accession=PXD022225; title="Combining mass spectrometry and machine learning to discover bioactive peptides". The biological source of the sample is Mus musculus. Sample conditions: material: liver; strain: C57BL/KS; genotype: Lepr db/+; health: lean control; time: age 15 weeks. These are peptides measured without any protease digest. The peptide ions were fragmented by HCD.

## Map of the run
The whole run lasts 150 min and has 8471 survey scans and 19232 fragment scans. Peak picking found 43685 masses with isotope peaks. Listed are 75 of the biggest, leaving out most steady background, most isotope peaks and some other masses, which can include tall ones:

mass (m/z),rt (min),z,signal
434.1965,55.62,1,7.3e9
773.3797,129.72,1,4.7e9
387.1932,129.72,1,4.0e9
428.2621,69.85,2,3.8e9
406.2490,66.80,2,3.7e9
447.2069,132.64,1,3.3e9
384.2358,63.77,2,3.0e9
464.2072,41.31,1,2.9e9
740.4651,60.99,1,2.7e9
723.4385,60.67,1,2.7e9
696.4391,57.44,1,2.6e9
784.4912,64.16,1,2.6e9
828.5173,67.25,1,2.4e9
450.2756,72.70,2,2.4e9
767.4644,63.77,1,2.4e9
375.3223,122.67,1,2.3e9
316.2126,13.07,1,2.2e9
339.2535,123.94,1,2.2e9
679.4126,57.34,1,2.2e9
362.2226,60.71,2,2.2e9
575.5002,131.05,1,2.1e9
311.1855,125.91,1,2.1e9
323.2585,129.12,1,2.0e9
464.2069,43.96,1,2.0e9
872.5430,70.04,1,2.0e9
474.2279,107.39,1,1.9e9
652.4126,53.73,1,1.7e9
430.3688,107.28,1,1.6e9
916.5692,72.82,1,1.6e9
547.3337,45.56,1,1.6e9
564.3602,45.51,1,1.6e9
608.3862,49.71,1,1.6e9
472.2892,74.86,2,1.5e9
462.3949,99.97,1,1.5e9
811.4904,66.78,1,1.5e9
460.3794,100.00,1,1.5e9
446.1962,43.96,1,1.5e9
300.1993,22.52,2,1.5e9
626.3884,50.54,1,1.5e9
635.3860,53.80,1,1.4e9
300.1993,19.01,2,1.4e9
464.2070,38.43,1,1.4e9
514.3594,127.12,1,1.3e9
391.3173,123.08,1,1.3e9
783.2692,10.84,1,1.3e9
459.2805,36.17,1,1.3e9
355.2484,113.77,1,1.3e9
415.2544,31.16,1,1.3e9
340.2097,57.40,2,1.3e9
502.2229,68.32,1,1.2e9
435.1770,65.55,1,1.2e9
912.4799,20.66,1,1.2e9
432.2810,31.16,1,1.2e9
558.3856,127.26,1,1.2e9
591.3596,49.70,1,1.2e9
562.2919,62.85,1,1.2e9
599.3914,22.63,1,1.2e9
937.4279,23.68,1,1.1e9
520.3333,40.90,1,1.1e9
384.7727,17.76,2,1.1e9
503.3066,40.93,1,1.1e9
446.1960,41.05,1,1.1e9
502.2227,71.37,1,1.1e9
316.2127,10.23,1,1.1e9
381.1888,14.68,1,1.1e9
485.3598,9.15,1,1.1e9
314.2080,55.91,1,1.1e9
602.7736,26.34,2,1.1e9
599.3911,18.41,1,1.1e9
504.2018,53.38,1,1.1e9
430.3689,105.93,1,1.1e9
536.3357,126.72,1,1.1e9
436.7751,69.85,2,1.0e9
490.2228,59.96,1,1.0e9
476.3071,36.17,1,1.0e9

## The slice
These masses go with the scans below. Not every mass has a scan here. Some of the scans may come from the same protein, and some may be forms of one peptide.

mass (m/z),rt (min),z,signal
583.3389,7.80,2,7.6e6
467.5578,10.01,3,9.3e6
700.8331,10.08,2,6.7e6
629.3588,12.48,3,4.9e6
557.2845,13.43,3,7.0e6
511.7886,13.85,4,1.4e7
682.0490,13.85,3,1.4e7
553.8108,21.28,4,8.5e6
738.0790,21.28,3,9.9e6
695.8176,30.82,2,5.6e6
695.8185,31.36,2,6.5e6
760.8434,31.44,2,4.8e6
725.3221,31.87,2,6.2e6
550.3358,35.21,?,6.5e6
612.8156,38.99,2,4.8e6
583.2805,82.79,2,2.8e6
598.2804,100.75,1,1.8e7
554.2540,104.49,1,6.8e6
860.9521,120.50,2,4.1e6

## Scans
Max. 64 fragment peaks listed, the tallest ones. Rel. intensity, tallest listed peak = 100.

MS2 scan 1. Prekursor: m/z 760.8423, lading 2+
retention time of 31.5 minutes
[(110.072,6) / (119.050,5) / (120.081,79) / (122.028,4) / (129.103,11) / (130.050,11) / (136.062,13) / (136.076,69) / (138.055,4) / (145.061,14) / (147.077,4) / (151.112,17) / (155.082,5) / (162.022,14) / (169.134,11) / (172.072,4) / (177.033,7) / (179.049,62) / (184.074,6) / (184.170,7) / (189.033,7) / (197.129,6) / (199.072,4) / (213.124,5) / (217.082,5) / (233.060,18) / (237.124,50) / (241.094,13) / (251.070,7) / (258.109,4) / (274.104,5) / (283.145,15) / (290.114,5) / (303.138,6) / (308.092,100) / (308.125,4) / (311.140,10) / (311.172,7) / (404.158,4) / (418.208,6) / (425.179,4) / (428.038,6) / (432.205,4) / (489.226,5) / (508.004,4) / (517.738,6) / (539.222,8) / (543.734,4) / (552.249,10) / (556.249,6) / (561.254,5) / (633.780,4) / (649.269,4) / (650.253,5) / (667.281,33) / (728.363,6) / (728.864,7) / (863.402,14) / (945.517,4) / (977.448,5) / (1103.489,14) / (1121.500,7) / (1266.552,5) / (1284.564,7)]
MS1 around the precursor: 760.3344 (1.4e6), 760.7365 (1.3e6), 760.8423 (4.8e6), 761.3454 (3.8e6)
Peak annotations: 237.12 (y_2 +FA); 425.18 (b_4); 539.22 (b_5 +N); 667.28 (b_6 +Q); 863.40 (b_8 +PV); 432.21 (b_8²⁺); 977.45 (b_9 +N); 489.23 (b_9²⁺); 517.74 (b_10²⁺ +G); 1121.50 (b_11 +S); 561.25 (b_11²⁺); 1284.56 (b_12 +Y); 649.27 (b_6-H2O); 650.25 (b_6-NH3); 1103.49 (b_11-H2O); 552.25 (b_11-H2O²⁺); 1266.55 (b_12-H2O); 633.78 (b_12-H2O²⁺); 145.06 (int(GS)); 169.13 (int(PV-CO)); 172.07 (int(NG)); 197.13 (int(PV)); 199.07 (int(SE-H2O)); 217.08 (int(SE)); 283.15 (int(YF-CO)); 290.11 (int(GSY-H2O)); 308.13 (int(GSY)); 311.14 (int(YF)); 311.17 (int(PVN)); 110.07 (immonium H); 120.08 (immonium F); 136.08 (immonium Y)
What it could be:
1) ASEHNQPVNGSYFA	high

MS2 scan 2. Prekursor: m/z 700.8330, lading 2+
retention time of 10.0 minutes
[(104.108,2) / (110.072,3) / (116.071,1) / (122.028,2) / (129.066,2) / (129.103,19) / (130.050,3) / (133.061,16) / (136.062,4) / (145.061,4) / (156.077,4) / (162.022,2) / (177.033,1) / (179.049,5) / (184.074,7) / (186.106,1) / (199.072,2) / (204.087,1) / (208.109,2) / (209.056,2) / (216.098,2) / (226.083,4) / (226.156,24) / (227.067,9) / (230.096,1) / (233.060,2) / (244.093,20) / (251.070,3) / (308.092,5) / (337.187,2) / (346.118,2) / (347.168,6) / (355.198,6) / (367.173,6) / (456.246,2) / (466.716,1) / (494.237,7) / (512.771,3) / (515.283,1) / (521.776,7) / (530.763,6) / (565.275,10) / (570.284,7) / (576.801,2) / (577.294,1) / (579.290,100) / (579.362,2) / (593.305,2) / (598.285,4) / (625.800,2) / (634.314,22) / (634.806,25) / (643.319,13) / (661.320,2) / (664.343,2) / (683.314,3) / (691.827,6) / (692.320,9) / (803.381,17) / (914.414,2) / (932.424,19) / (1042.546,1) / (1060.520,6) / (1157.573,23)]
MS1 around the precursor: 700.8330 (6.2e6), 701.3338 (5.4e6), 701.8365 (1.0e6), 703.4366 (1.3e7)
Peak annotations: 347.17 (y_3 +GRD); 494.24 (y_4 +F); 565.28 (y_5 +A); 803.38 (y_7 +TH); 932.42 (y_8 +E); 466.72 (y_8²⁺); 1060.52 (y_9 +K); 530.76 (y_9²⁺); 1157.57 (y_10 +P); 579.29 (y_10²⁺); 643.32 (y_11²⁺ +Q); 244.09 (b_2 +DQ); 598.29 (b_5 +PKE); 634.31 (b_11²⁺); 914.41 (y_8-H2O); 570.28 (y_10-H2O²⁺); 634.81 (y_11-NH3²⁺); 226.08 (b_2-H2O); 227.07 (b_2-NH3); 625.80 (b_11-NH3²⁺); 216.10 (a_2); 691.83 (p-H2O²⁺); 692.32 (p-NH3²⁺); 226.16 (int(PK)); 337.19 (int(PKE-H2O)); 355.20 (int(PKE)); 456.25 (int(PKET)); 593.31 (int(PKETH)); 664.34 (int(PKETHA)); 110.07 (immonium H)
What it could be:
1) DQPKETHAFGRD	high

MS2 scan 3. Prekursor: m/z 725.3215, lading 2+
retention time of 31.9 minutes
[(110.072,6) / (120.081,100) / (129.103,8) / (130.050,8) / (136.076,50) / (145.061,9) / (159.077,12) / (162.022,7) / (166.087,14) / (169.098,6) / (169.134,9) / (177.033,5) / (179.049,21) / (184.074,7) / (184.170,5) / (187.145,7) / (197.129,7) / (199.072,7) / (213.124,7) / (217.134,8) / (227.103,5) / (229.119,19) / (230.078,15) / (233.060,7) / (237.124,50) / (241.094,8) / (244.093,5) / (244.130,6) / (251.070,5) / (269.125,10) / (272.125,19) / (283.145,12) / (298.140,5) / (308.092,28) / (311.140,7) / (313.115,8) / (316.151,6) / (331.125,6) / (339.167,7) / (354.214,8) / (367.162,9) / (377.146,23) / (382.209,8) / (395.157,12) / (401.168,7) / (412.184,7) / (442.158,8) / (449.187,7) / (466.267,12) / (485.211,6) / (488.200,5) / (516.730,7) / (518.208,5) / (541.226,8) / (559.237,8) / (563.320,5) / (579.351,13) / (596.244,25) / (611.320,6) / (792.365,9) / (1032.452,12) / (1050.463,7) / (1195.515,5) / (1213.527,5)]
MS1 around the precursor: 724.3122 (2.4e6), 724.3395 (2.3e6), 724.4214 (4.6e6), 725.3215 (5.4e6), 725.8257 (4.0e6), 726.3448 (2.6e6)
Relative to scan 1, this peptide measures about 71.04 Da lighter. Recurring here: that scan's y_2. Moved by the same mass: that scan's b_6 to 596.24 (b_5 here), b_8 to 792.37 (b_7 here), b_11 to 1050.46 (b_10 here), b_12 to 1213.53 (b_11 here).
Peak annotations: 237.12 (y_2 +FA); 596.24 (b_5); 792.37 (b_7 +PV); 1050.46 (b_10 +NGS); 1213.53 (b_11 +Y); 199.07 (b_2-H2O); 1032.45 (b_10-H2O); 516.73 (b_10-H2O²⁺); 1195.52 (b_11-H2O); 110.07 (immonium H); 120.08 (immonium F); 136.08 (immonium Y)
What it could be:
1) SEHNQPVNGSYFA	fairly high

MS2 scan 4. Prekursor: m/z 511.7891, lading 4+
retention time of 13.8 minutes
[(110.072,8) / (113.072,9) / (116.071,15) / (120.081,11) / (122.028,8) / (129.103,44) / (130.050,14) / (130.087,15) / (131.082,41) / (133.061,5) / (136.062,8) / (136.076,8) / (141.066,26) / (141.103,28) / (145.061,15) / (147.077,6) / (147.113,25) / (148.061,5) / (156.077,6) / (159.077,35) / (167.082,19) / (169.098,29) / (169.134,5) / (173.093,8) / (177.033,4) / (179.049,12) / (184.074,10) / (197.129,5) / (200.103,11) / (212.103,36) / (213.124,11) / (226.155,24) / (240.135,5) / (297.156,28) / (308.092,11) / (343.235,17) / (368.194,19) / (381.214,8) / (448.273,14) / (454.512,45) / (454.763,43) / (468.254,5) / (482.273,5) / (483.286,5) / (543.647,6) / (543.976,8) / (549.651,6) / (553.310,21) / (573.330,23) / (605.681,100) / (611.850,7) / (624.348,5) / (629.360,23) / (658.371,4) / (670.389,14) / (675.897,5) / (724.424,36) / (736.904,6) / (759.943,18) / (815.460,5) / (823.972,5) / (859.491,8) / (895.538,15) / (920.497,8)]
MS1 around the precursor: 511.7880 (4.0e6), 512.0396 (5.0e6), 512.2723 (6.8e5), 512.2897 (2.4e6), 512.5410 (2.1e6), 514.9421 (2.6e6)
Peak annotations: 147.11 (y_1 +K); 343.24 (y_3 +PV); 670.39 (y_7); 895.54 (y_9 +PK); 448.27 (y_9²⁺); 611.85 (y_13²⁺); 675.90 (y_14²⁺ +K); 724.42 (y_15²⁺ +P); 483.29 (y_15³⁺); 759.94 (y_16²⁺ +A); 823.97 (y_17²⁺ +Q); 549.65 (y_17³⁺); 859.49 (y_18²⁺ +A); 573.33 (y_18³⁺); 605.68 (y_19³⁺ +P); 454.51 (y_19⁴⁺); 629.36 (y_20³⁺ +A); 658.37 (y_21³⁺ +S); 159.08 (b_2 +AS); 129.10 (y_1-H2O); 130.09 (y_1-NH3); 815.46 (y_17-NH3²⁺); 141.07 (b_2-H2O); 212.10 (b_3-H2O); 131.08 (a_2); 141.10 (int(AP-CO)); 169.10 (int(AP)); 169.13 (int(PV-CO)); 197.13 (int(PV)); 200.10 (int(AQ)); 226.16 (int(PK)); 240.14 (int(APA)); 297.16 (int(PAQ)); 368.19 (int(APAQ)); 482.27 (int(PKGAQ)); 553.31 (int(PKGAQA)); 454.76 (y_19⁴⁺+i)
What it could be:
1) ASAPAQAPKGAQAPKGAQAPVK	high

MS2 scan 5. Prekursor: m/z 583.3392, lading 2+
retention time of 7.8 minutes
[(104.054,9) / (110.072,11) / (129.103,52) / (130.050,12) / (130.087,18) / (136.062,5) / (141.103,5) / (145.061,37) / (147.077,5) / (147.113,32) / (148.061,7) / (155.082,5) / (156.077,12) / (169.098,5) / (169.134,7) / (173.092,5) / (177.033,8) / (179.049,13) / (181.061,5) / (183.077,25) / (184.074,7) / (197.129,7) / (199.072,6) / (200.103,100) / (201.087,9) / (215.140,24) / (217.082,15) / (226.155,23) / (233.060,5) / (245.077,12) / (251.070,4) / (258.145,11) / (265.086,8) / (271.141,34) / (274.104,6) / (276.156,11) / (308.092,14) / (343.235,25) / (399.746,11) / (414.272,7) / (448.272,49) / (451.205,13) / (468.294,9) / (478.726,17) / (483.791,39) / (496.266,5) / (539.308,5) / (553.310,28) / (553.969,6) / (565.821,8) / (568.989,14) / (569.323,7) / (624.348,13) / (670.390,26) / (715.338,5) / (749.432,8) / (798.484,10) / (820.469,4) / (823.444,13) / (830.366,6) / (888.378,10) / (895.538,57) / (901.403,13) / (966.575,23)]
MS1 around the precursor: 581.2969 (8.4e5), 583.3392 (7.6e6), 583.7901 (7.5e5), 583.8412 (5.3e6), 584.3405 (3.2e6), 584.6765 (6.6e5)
Compared with scan 4, the neutral mass is about 878.46 Da lighter. Recurring here: scan 4's y_1, y_3, y_7, y_9 and y_9²⁺.
Peak annotations: 147.11 (y_1 +K); 343.24 (y_3 +PV); 414.27 (y_4 +A); 670.39 (y_7 +GAQ); 798.48 (y_8 +K); 399.75 (y_8²⁺); 895.54 (y_9 +P); 448.27 (y_9²⁺); 966.58 (y_10 +A); 483.79 (y_10²⁺); 200.10 (b_2 +AQ); 271.14 (b_3 +A); 553.31 (b_6 +PKG); 624.35 (b_7 +A); 823.44 (b_9 +QA); 129.10 (y_1-H2O); 130.09 (y_1-NH3); 539.31 (y_11-NH3²⁺); 183.08 (b_2-NH3); 141.10 (int(AP-CO)); 169.10 (int(AP)); 169.13 (int(PV-CO)); 197.13 (int(PV)); 226.16 (int(PK))
What it could be:
1) AQAPKGAQAPVK	high

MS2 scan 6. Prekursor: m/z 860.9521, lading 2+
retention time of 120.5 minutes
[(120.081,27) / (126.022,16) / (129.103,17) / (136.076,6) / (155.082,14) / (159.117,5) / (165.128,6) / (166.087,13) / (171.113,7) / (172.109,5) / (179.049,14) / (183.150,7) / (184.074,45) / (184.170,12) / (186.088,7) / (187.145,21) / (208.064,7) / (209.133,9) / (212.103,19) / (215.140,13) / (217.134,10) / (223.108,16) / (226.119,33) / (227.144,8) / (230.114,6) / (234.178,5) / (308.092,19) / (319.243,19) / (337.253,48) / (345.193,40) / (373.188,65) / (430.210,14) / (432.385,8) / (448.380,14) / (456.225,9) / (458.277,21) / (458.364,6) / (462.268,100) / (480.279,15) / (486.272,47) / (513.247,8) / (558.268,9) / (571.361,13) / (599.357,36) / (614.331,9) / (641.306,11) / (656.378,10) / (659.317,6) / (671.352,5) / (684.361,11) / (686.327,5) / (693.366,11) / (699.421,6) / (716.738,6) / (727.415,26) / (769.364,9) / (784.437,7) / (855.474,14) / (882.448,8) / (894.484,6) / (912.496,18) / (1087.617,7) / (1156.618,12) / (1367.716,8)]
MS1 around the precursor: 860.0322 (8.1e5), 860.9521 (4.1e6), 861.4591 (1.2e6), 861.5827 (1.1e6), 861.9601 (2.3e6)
Peak annotations: 166.09 (y_1 +F); 223.11 (y_2 +G); 155.08 (b_2 +PG); 226.12 (b_3 +A); 373.19 (b_4 +F); 486.27 (b_5 +I); 599.36 (b_6 +L); 656.38 (b_7 +G); 727.42 (b_8 +A); 784.44 (b_9 +G); 855.47 (b_10 +A); 912.50 (b_11 +G); 1156.62 (b_13 +PF); 894.48 (b_11-H2O); 1367.72 (b_15-H2O); 345.19 (a_4); 458.28 (a_5); 571.36 (a_6); 699.42 (a_8); 186.09 (int(GAG)); 430.21 (int(GPFQ)); 120.08 (immonium F)
What it could be:
1) PGAFILGAGAGPFQTLGF	fairly high

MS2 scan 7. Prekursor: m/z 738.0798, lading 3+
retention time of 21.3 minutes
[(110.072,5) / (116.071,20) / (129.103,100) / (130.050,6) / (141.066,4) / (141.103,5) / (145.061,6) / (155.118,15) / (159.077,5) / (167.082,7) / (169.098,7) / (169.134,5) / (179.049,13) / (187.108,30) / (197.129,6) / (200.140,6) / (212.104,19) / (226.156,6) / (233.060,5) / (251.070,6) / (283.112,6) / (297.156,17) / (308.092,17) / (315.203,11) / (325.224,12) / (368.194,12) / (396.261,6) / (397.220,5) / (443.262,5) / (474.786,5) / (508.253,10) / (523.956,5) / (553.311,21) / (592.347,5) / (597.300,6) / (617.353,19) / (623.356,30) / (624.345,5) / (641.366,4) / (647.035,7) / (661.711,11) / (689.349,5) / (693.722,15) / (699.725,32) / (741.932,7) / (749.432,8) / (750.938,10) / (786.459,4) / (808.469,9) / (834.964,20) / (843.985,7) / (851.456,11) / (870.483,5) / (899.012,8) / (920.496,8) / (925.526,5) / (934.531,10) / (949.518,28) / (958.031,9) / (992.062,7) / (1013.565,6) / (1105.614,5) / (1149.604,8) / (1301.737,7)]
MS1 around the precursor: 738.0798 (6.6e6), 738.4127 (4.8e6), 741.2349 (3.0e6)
Against scan 4, the neutral mass is about 168.09 Da heavier. Recurring here: scan 4's b_2. Moved by the same mass, divided by the ion's charge: that scan's y_1 to 315.20 (y_3 here), y_15²⁺ to 808.47 (y_17²⁺ here), y_16²⁺ to 843.99 (y_18²⁺ here), y_19³⁺ to 661.71 (y_21³⁺ here).
Peak annotations: 116.07 (y_1 +P); 187.11 (y_2 +A); 315.20 (y_3 +K); 808.47 (y_17²⁺); 843.99 (y_18²⁺ +A); 992.06 (y_21²⁺ +PAQ); 661.71 (y_21³⁺); 159.08 (b_2 +AS); 597.30 (b_7); 1149.60 (b_13); 851.46 (b_19²⁺); 949.52 (b_21²⁺ +PV); 1013.57 (b_22²⁺ +K); 169.10 (y_2-H2O); 396.26 (y_4-H2O); 623.36 (y_13-NH3²⁺); 141.07 (b_2-H2O); 212.10 (b_3-H2O); 508.25 (b_6-H2O); 297.16 (int(PAQ)); 325.22 (int(PVK)); 368.19 (int(APAQ)); 553.31 (int(PKGAQA))
What it could be:
1) ASAPAQAPKGAQAPKGAQAPVKAP	fairly high

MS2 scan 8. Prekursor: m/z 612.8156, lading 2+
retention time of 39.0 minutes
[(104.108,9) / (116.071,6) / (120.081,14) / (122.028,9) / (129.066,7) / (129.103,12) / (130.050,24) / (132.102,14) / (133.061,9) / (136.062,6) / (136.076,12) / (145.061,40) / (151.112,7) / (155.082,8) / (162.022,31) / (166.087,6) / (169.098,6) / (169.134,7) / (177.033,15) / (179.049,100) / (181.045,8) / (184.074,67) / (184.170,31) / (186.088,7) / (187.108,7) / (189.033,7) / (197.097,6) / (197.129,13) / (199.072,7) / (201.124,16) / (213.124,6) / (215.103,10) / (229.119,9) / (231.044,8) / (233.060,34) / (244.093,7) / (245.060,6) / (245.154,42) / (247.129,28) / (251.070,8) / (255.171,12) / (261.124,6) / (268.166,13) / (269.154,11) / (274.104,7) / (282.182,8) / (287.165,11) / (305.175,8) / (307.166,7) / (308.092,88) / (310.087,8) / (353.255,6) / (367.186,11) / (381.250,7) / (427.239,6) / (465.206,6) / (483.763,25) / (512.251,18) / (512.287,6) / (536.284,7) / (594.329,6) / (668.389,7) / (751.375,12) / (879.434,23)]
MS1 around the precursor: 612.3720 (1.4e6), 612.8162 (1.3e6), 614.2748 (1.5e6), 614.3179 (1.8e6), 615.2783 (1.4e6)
Peak annotations: 132.10 (y_1 +L); 247.13 (y_2 +D); 197.13 (b_2 +VP); 268.17 (b_3 +A); 536.28 (b_7); 751.38 (b_9 +SQ); 879.43 (b_10 +Q); 229.12 (y_2-H2O); 169.13 (a_2)
What it could be:
1) VPAGPGGSQQVDL	fairly high

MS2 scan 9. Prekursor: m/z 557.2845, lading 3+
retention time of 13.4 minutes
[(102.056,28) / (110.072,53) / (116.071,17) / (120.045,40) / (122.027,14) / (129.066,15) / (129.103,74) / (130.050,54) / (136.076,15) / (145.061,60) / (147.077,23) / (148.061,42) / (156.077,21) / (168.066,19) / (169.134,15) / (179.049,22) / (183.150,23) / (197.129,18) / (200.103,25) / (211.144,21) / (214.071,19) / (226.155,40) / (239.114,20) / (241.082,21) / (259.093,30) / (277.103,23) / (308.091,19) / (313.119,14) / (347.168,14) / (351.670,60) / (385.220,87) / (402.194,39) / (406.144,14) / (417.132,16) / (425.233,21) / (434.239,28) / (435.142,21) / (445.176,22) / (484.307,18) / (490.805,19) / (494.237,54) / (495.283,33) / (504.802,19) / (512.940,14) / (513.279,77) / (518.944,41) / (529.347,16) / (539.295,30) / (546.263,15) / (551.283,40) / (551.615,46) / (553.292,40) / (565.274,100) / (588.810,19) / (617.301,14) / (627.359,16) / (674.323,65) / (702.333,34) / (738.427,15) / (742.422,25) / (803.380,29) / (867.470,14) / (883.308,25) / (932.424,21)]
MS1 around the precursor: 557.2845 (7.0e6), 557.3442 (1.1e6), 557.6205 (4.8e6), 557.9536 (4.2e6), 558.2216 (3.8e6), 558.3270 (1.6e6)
Against scan 2, the neutral mass is about 269.18 Da heavier. The peaks in common include scan 2's y_3, y_4, y_5, y_7 and y_8. Shifted by that mass: that scan's b_2 to 513.28 (b_4 here), b_5 to 867.47 (b_7 here).
Peak annotations: 347.17 (y_3 +GRD); 494.24 (y_4 +F); 565.27 (y_5 +A); 702.33 (y_6 +H); 351.67 (y_6²⁺); 803.38 (y_7 +T); 402.19 (y_7²⁺); 932.42 (y_8 +E); 385.22 (b_3 +RID); 513.28 (b_4 +Q); 738.43 (b_6 +PK); 867.47 (b_7 +E); 434.24 (b_7²⁺); 553.29 (b_9²⁺ +TH); 588.81 (b_10²⁺ +A); 425.23 (b_7-H2O²⁺); 551.28 (p-H2O³⁺); 551.62 (p-NH3³⁺); 226.16 (int(PK)); 239.11 (int(TH)); 102.06 (immonium E); 110.07 (immonium H)
What it could be:
1) RIDQPKETHAFGRD	high

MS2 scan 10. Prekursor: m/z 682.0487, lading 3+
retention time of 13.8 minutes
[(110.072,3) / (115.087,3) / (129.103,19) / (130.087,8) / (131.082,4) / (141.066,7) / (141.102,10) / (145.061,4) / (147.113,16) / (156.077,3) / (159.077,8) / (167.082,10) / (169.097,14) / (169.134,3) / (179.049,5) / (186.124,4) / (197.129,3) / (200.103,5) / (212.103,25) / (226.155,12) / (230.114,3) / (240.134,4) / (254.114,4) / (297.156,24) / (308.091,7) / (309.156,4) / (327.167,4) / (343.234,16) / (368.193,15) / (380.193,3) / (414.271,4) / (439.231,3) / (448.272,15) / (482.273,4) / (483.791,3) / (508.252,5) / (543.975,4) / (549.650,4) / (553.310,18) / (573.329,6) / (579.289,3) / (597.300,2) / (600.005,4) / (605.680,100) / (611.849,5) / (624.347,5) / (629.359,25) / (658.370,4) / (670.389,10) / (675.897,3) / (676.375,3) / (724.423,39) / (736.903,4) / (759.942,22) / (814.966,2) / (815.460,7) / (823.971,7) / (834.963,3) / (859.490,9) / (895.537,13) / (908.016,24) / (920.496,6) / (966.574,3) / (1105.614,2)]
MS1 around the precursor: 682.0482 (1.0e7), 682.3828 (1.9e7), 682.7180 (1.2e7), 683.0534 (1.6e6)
The same neutral mass as scan 4, in a different charge state and at about the same time. The peaks in common include that scan's y_14²⁺, y_15²⁺, y_16²⁺, y_17²⁺, y_18²⁺, y_19³⁺, y_20³⁺ and y_21³⁺.
Peak annotations: 147.11 (y_1 +K); 343.23 (y_3 +PV); 414.27 (y_4 +A); 670.39 (y_7 +GAQ); 895.54 (y_9 +PK); 448.27 (y_9²⁺); 966.57 (y_10 +A); 483.79 (y_10²⁺); 611.85 (y_13²⁺ +GAQ); 675.90 (y_14²⁺ +K); 724.42 (y_15²⁺ +P); 759.94 (y_16²⁺ +A); 823.97 (y_17²⁺ +Q); 859.49 (y_18²⁺ +A); 908.02 (y_19²⁺ +P); 605.68 (y_19³⁺); 629.36 (y_20³⁺ +A); 658.37 (y_21³⁺ +S); 159.08 (b_2 +AS); 230.11 (b_3 +A); 327.17 (b_4 +P); 597.30 (b_7 +AQA); 129.10 (y_1-H2O); 130.09 (y_1-NH3); 815.46 (y_17-NH3²⁺); 141.07 (b_2-H2O); 212.10 (b_3-H2O); 309.16 (b_4-H2O); 380.19 (b_5-H2O); 508.25 (b_6-H2O); 579.29 (b_7-H2O); 131.08 (a_2); 676.38 (p-NH3³⁺); 141.10 (int(AP-CO)); 169.10 (int(AP)); 169.13 (int(PV-CO)); 186.12 (int(KG)); 197.13 (int(PV)); 200.10 (int(AQ)); 226.16 (int(PK)); 240.13 (int(APA)); 297.16 (int(PAQ)); 368.19 (int(APAQ)); 482.27 (int(PKGAQ)); 553.31 (int(PKGAQA))
What it could be:
1) ASAPAQAPKGAQAPKGAQAPVK	high

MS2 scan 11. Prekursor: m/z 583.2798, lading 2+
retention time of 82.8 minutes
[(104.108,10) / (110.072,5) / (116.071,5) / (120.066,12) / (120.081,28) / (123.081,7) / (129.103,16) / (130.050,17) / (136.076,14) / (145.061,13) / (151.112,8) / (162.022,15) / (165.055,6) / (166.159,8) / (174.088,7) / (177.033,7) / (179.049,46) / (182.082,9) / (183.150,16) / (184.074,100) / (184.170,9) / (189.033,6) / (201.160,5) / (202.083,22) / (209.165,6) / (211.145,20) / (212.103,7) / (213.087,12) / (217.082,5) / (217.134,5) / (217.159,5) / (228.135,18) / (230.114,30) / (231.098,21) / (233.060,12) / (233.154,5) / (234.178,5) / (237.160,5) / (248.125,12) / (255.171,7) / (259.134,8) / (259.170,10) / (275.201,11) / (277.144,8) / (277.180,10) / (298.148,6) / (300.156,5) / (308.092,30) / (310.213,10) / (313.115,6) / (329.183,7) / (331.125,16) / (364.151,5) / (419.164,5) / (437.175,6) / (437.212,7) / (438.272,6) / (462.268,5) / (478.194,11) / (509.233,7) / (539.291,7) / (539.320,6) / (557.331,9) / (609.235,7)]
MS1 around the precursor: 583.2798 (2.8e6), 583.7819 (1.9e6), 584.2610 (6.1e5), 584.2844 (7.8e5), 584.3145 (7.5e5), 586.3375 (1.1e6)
Peak annotations: 120.07 (y_1 +T); 248.13 (y_2 +Q); 557.33 (y_5 +PIV); 202.08 (b_2 +NS); 331.13 (b_3 +E); 478.19 (b_4 +F); 609.24 (b_5 +M); 230.11 (y_2-H2O); 231.10 (y_2-NH3); 329.18 (y_3-H2O); 539.32 (y_5-H2O); 184.07 (b_2-H2O); 313.12 (b_3-H2O); 174.09 (a_2); 310.21 (int(PIV)); 364.15 (int(SEF)); 438.27 (int(PIVQ)); 120.08 (immonium F)
What it could be:
1) NSEFMPIVQT	fairly high

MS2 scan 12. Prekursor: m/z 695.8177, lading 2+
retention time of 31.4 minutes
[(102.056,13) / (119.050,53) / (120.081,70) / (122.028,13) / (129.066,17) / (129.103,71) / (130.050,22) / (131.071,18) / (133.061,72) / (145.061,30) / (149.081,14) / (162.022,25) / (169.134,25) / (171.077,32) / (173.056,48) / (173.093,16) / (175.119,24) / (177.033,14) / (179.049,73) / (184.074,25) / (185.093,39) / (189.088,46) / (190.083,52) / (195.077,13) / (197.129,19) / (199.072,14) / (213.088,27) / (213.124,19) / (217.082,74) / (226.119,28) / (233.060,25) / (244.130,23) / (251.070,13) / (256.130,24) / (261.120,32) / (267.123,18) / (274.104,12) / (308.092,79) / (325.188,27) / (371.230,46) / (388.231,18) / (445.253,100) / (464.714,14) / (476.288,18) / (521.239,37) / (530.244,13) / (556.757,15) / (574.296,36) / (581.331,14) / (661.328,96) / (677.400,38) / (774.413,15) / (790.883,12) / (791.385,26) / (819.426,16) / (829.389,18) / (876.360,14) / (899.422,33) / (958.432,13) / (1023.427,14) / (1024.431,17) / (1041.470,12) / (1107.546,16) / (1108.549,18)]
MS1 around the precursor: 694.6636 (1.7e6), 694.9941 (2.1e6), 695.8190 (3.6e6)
Peak annotations: 133.06 (y_1 +N); 190.08 (y_2 +G); 261.12 (y_3 +A); 185.09 (b_2 +(ac)-AA); 256.13 (b_3 +A); 829.39 (b_9); 958.43 (b_10 +E); 530.24 (b_11²⁺ +T); 173.06 (y_2-NH3); 1041.47 (b_11-H2O); 521.24 (b_11-H2O²⁺); 556.76 (b_12-H2O²⁺); 102.06 (immonium E)
What it could be:
1) (ac)-AAAKDGCGLETAAGN	high

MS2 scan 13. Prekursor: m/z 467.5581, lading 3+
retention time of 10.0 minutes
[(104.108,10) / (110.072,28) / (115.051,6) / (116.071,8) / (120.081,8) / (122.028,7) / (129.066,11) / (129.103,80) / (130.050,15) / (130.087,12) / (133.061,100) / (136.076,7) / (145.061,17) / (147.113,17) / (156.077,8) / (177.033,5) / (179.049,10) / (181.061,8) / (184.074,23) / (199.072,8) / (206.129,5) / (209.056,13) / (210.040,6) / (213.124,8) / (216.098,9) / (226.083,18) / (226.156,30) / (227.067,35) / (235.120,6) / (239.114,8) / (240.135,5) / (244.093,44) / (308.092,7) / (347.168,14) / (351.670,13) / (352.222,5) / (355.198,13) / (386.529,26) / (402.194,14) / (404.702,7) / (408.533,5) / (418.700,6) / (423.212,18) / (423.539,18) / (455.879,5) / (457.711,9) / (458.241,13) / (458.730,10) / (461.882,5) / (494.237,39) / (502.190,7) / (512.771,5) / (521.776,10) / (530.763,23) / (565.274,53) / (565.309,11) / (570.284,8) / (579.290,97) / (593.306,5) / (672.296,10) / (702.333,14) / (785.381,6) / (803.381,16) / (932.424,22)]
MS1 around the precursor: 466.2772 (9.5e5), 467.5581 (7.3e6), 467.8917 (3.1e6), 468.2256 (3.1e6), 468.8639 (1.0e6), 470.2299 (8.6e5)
The same neutral mass as scan 2, at another charge and at about the same time. Shared peaks include scan 2's b_2, y_3, y_4, y_5, y_7, y_8, y_9²⁺ and y_10²⁺.
Peak annotations: 347.17 (y_3 +GRD); 494.24 (y_4 +F); 565.27 (y_5 +A); 702.33 (y_6 +H); 351.67 (y_6²⁺); 803.38 (y_7 +T); 402.19 (y_7²⁺); 932.42 (y_8 +E); 530.76 (y_9²⁺ +K); 579.29 (y_10²⁺ +P); 386.53 (y_10³⁺); 244.09 (b_2 +DQ); 418.70 (b_7²⁺); 457.71 (y_8-H2O²⁺); 570.28 (y_10-H2O²⁺); 226.08 (b_2-H2O); 227.07 (b_2-NH3); 216.10 (a_2); 461.88 (p-NH3³⁺); 226.16 (int(PK)); 239.11 (int(TH)); 355.20 (int(PKE)); 593.31 (int(PKETH)); 110.07 (immonium H); 120.08 (immonium F)
What it could be:
1) DQPKETHAFGRD	high

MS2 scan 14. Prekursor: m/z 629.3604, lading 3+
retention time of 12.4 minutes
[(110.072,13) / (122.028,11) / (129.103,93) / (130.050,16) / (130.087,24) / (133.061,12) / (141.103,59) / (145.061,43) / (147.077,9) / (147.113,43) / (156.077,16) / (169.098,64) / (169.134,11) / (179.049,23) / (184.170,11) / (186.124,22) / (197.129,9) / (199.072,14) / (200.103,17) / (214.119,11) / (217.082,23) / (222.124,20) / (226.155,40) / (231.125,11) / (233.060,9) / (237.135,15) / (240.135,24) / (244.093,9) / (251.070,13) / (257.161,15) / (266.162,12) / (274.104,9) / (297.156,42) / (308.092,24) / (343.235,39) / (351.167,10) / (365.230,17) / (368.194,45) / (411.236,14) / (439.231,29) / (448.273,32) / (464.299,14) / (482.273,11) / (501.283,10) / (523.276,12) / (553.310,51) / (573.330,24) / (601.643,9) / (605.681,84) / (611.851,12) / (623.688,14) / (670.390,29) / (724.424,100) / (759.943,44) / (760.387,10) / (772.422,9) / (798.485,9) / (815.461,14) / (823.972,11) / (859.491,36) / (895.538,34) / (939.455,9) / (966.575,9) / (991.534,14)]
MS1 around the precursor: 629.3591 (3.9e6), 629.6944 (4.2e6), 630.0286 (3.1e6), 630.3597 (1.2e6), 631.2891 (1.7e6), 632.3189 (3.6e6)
Compared with scan 10, this peptide measures about 158.06 Da lighter. Recurring here: that scan's y_9²⁺, y_10, y_13²⁺, y_15²⁺, y_16²⁺, y_17²⁺, y_18²⁺ and y_19³⁺. Moved by the same mass: that scan's b_4 to 169.10 (b_2 here), b_7 to 439.23 (b_5 here).
Peak annotations: 147.11 (y_1 +K); 343.24 (y_3 +PV); 670.39 (y_7); 798.49 (y_8 +K); 895.54 (y_9 +P); 448.27 (y_9²⁺); 966.58 (y_10 +A); 611.85 (y_13²⁺ +GAQ); 724.42 (y_15²⁺ +PK); 759.94 (y_16²⁺ +A); 823.97 (y_17²⁺ +Q); 859.49 (y_18²⁺ +A); 573.33 (y_18³⁺); 605.68 (y_19³⁺ +P); 169.10 (b_2 +AP); 240.14 (b_3 +A); 368.19 (b_4 +Q); 439.23 (b_5 +A); 991.53 (b_11); 772.42 (b_17²⁺); 129.10 (y_1-H2O); 130.09 (y_1-NH3); 815.46 (y_17-NH3²⁺); 222.12 (b_3-H2O); 351.17 (b_4-NH3); 141.10 (a_2); 411.24 (a_5); 623.69 (p-NH3³⁺); 169.13 (int(PV-CO)); 186.12 (int(KG)); 197.13 (int(PV)); 200.10 (int(AQ)); 226.16 (int(PK)); 257.16 (int(KGA)); 297.16 (int(PAQ)); 482.27 (int(PKGAQ)); 553.31 (int(PKGAQA))
What it could be:
1) APAQAPKGAQAPKGAQAPVK	high

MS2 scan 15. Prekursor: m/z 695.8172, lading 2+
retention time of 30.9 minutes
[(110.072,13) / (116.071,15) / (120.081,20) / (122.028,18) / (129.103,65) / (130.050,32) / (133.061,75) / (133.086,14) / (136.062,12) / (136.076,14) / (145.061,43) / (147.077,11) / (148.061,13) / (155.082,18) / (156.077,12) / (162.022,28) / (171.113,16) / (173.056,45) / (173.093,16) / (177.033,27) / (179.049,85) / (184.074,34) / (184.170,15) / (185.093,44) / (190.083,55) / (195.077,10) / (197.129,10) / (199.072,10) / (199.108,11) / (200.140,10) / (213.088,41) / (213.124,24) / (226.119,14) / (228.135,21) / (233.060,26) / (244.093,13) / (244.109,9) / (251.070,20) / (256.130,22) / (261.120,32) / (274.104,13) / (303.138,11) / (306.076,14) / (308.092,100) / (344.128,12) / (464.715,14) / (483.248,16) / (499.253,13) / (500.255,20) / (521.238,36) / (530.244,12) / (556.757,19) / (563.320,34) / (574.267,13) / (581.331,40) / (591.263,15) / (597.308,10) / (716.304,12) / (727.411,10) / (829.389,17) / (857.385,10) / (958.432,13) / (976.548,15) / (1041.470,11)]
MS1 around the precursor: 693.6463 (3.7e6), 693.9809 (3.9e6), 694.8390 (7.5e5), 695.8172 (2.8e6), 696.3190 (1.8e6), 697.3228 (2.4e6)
Same precursor as scan 12. The peaks in common include that scan's b_2, b_3, b_9, b_10, b_11²⁺, y_1, y_2 and y_3.
Peak annotations: 133.06 (y_1 +N); 190.08 (y_2 +G); 261.12 (y_3 +A); 185.09 (b_2 +(ac)-AA); 256.13 (b_3 +A); 499.25 (b_5 +KD); 716.30 (b_8 +GCG); 829.39 (b_9 +L); 958.43 (b_10 +E); 530.24 (b_11²⁺ +T); 173.06 (y_2-NH3); 244.09 (y_3-NH3); 1041.47 (b_11-H2O); 521.24 (b_11-H2O²⁺); 556.76 (b_12-H2O²⁺); 228.14 (a_3)
What it could be:
1) (ac)-AAAKDGCGLETAAGN	high

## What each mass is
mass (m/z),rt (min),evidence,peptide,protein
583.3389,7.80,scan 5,AQAPKGAQAPVK,Rpl29
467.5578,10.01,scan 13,DQPKETHAFGRD,Ester hydrolase C11orf54 homolog (Q91V76)
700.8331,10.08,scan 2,DQPKETHAFGRD,Ester hydrolase C11orf54 homolog (Q91V76)
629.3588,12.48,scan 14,APAQAPKGAQAPKGAQAPVK,Rpl29
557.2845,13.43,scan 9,RIDQPKETHAFGRD,Ester hydrolase C11orf54 homolog (Q91V76)
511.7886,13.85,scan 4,ASAPAQAPKGAQAPKGAQAPVK,Rpl29
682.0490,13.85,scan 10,ASAPAQAPKGAQAPKGAQAPVK,Rpl29
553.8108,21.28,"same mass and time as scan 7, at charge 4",ASAPAQAPKGAQAPKGAQAPVKAP,Rpl29
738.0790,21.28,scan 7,ASAPAQAPKGAQAPKGAQAPVKAP,Rpl29
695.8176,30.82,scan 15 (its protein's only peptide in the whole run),(ac)-AAAKDGCGLETAAGN,Vbp1 (rests on one peptide)
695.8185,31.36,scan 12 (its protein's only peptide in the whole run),(ac)-AAAKDGCGLETAAGN,Vbp1 (rests on one peptide)
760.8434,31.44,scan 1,ASEHNQPVNGSYFA,Ester hydrolase C11orf54 homolog (Q91V76)
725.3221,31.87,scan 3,SEHNQPVNGSYFA,Ester hydrolase C11orf54 homolog (Q91V76)
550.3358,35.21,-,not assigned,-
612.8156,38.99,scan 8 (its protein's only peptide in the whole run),VPAGPGGSQQVDL,Adrm1 (rests on one peptide)
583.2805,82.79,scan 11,NSEFMPIVQT,Ester hydrolase C11orf54 homolog (Q91V76)
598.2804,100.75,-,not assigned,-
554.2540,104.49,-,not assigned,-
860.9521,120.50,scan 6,PGAFILGAGAGPFQTLGF,Ester hydrolase C11orf54 homolog (Q91V76)

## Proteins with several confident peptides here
- Scans 1, 2, 3, 6, 9, 11 and 13: 6 peptides of Ester hydrolase C11orf54 homolog (Q91V76). These scans cover residues 90-131 and 302-315 of its 315 residues.
- Scans 4, 5, 7, 10 and 14: 4 peptides of Large ribosomal subunit protein eL29 (Rpl29, P47915). These scans cover residues 137-160 of its 160 residues.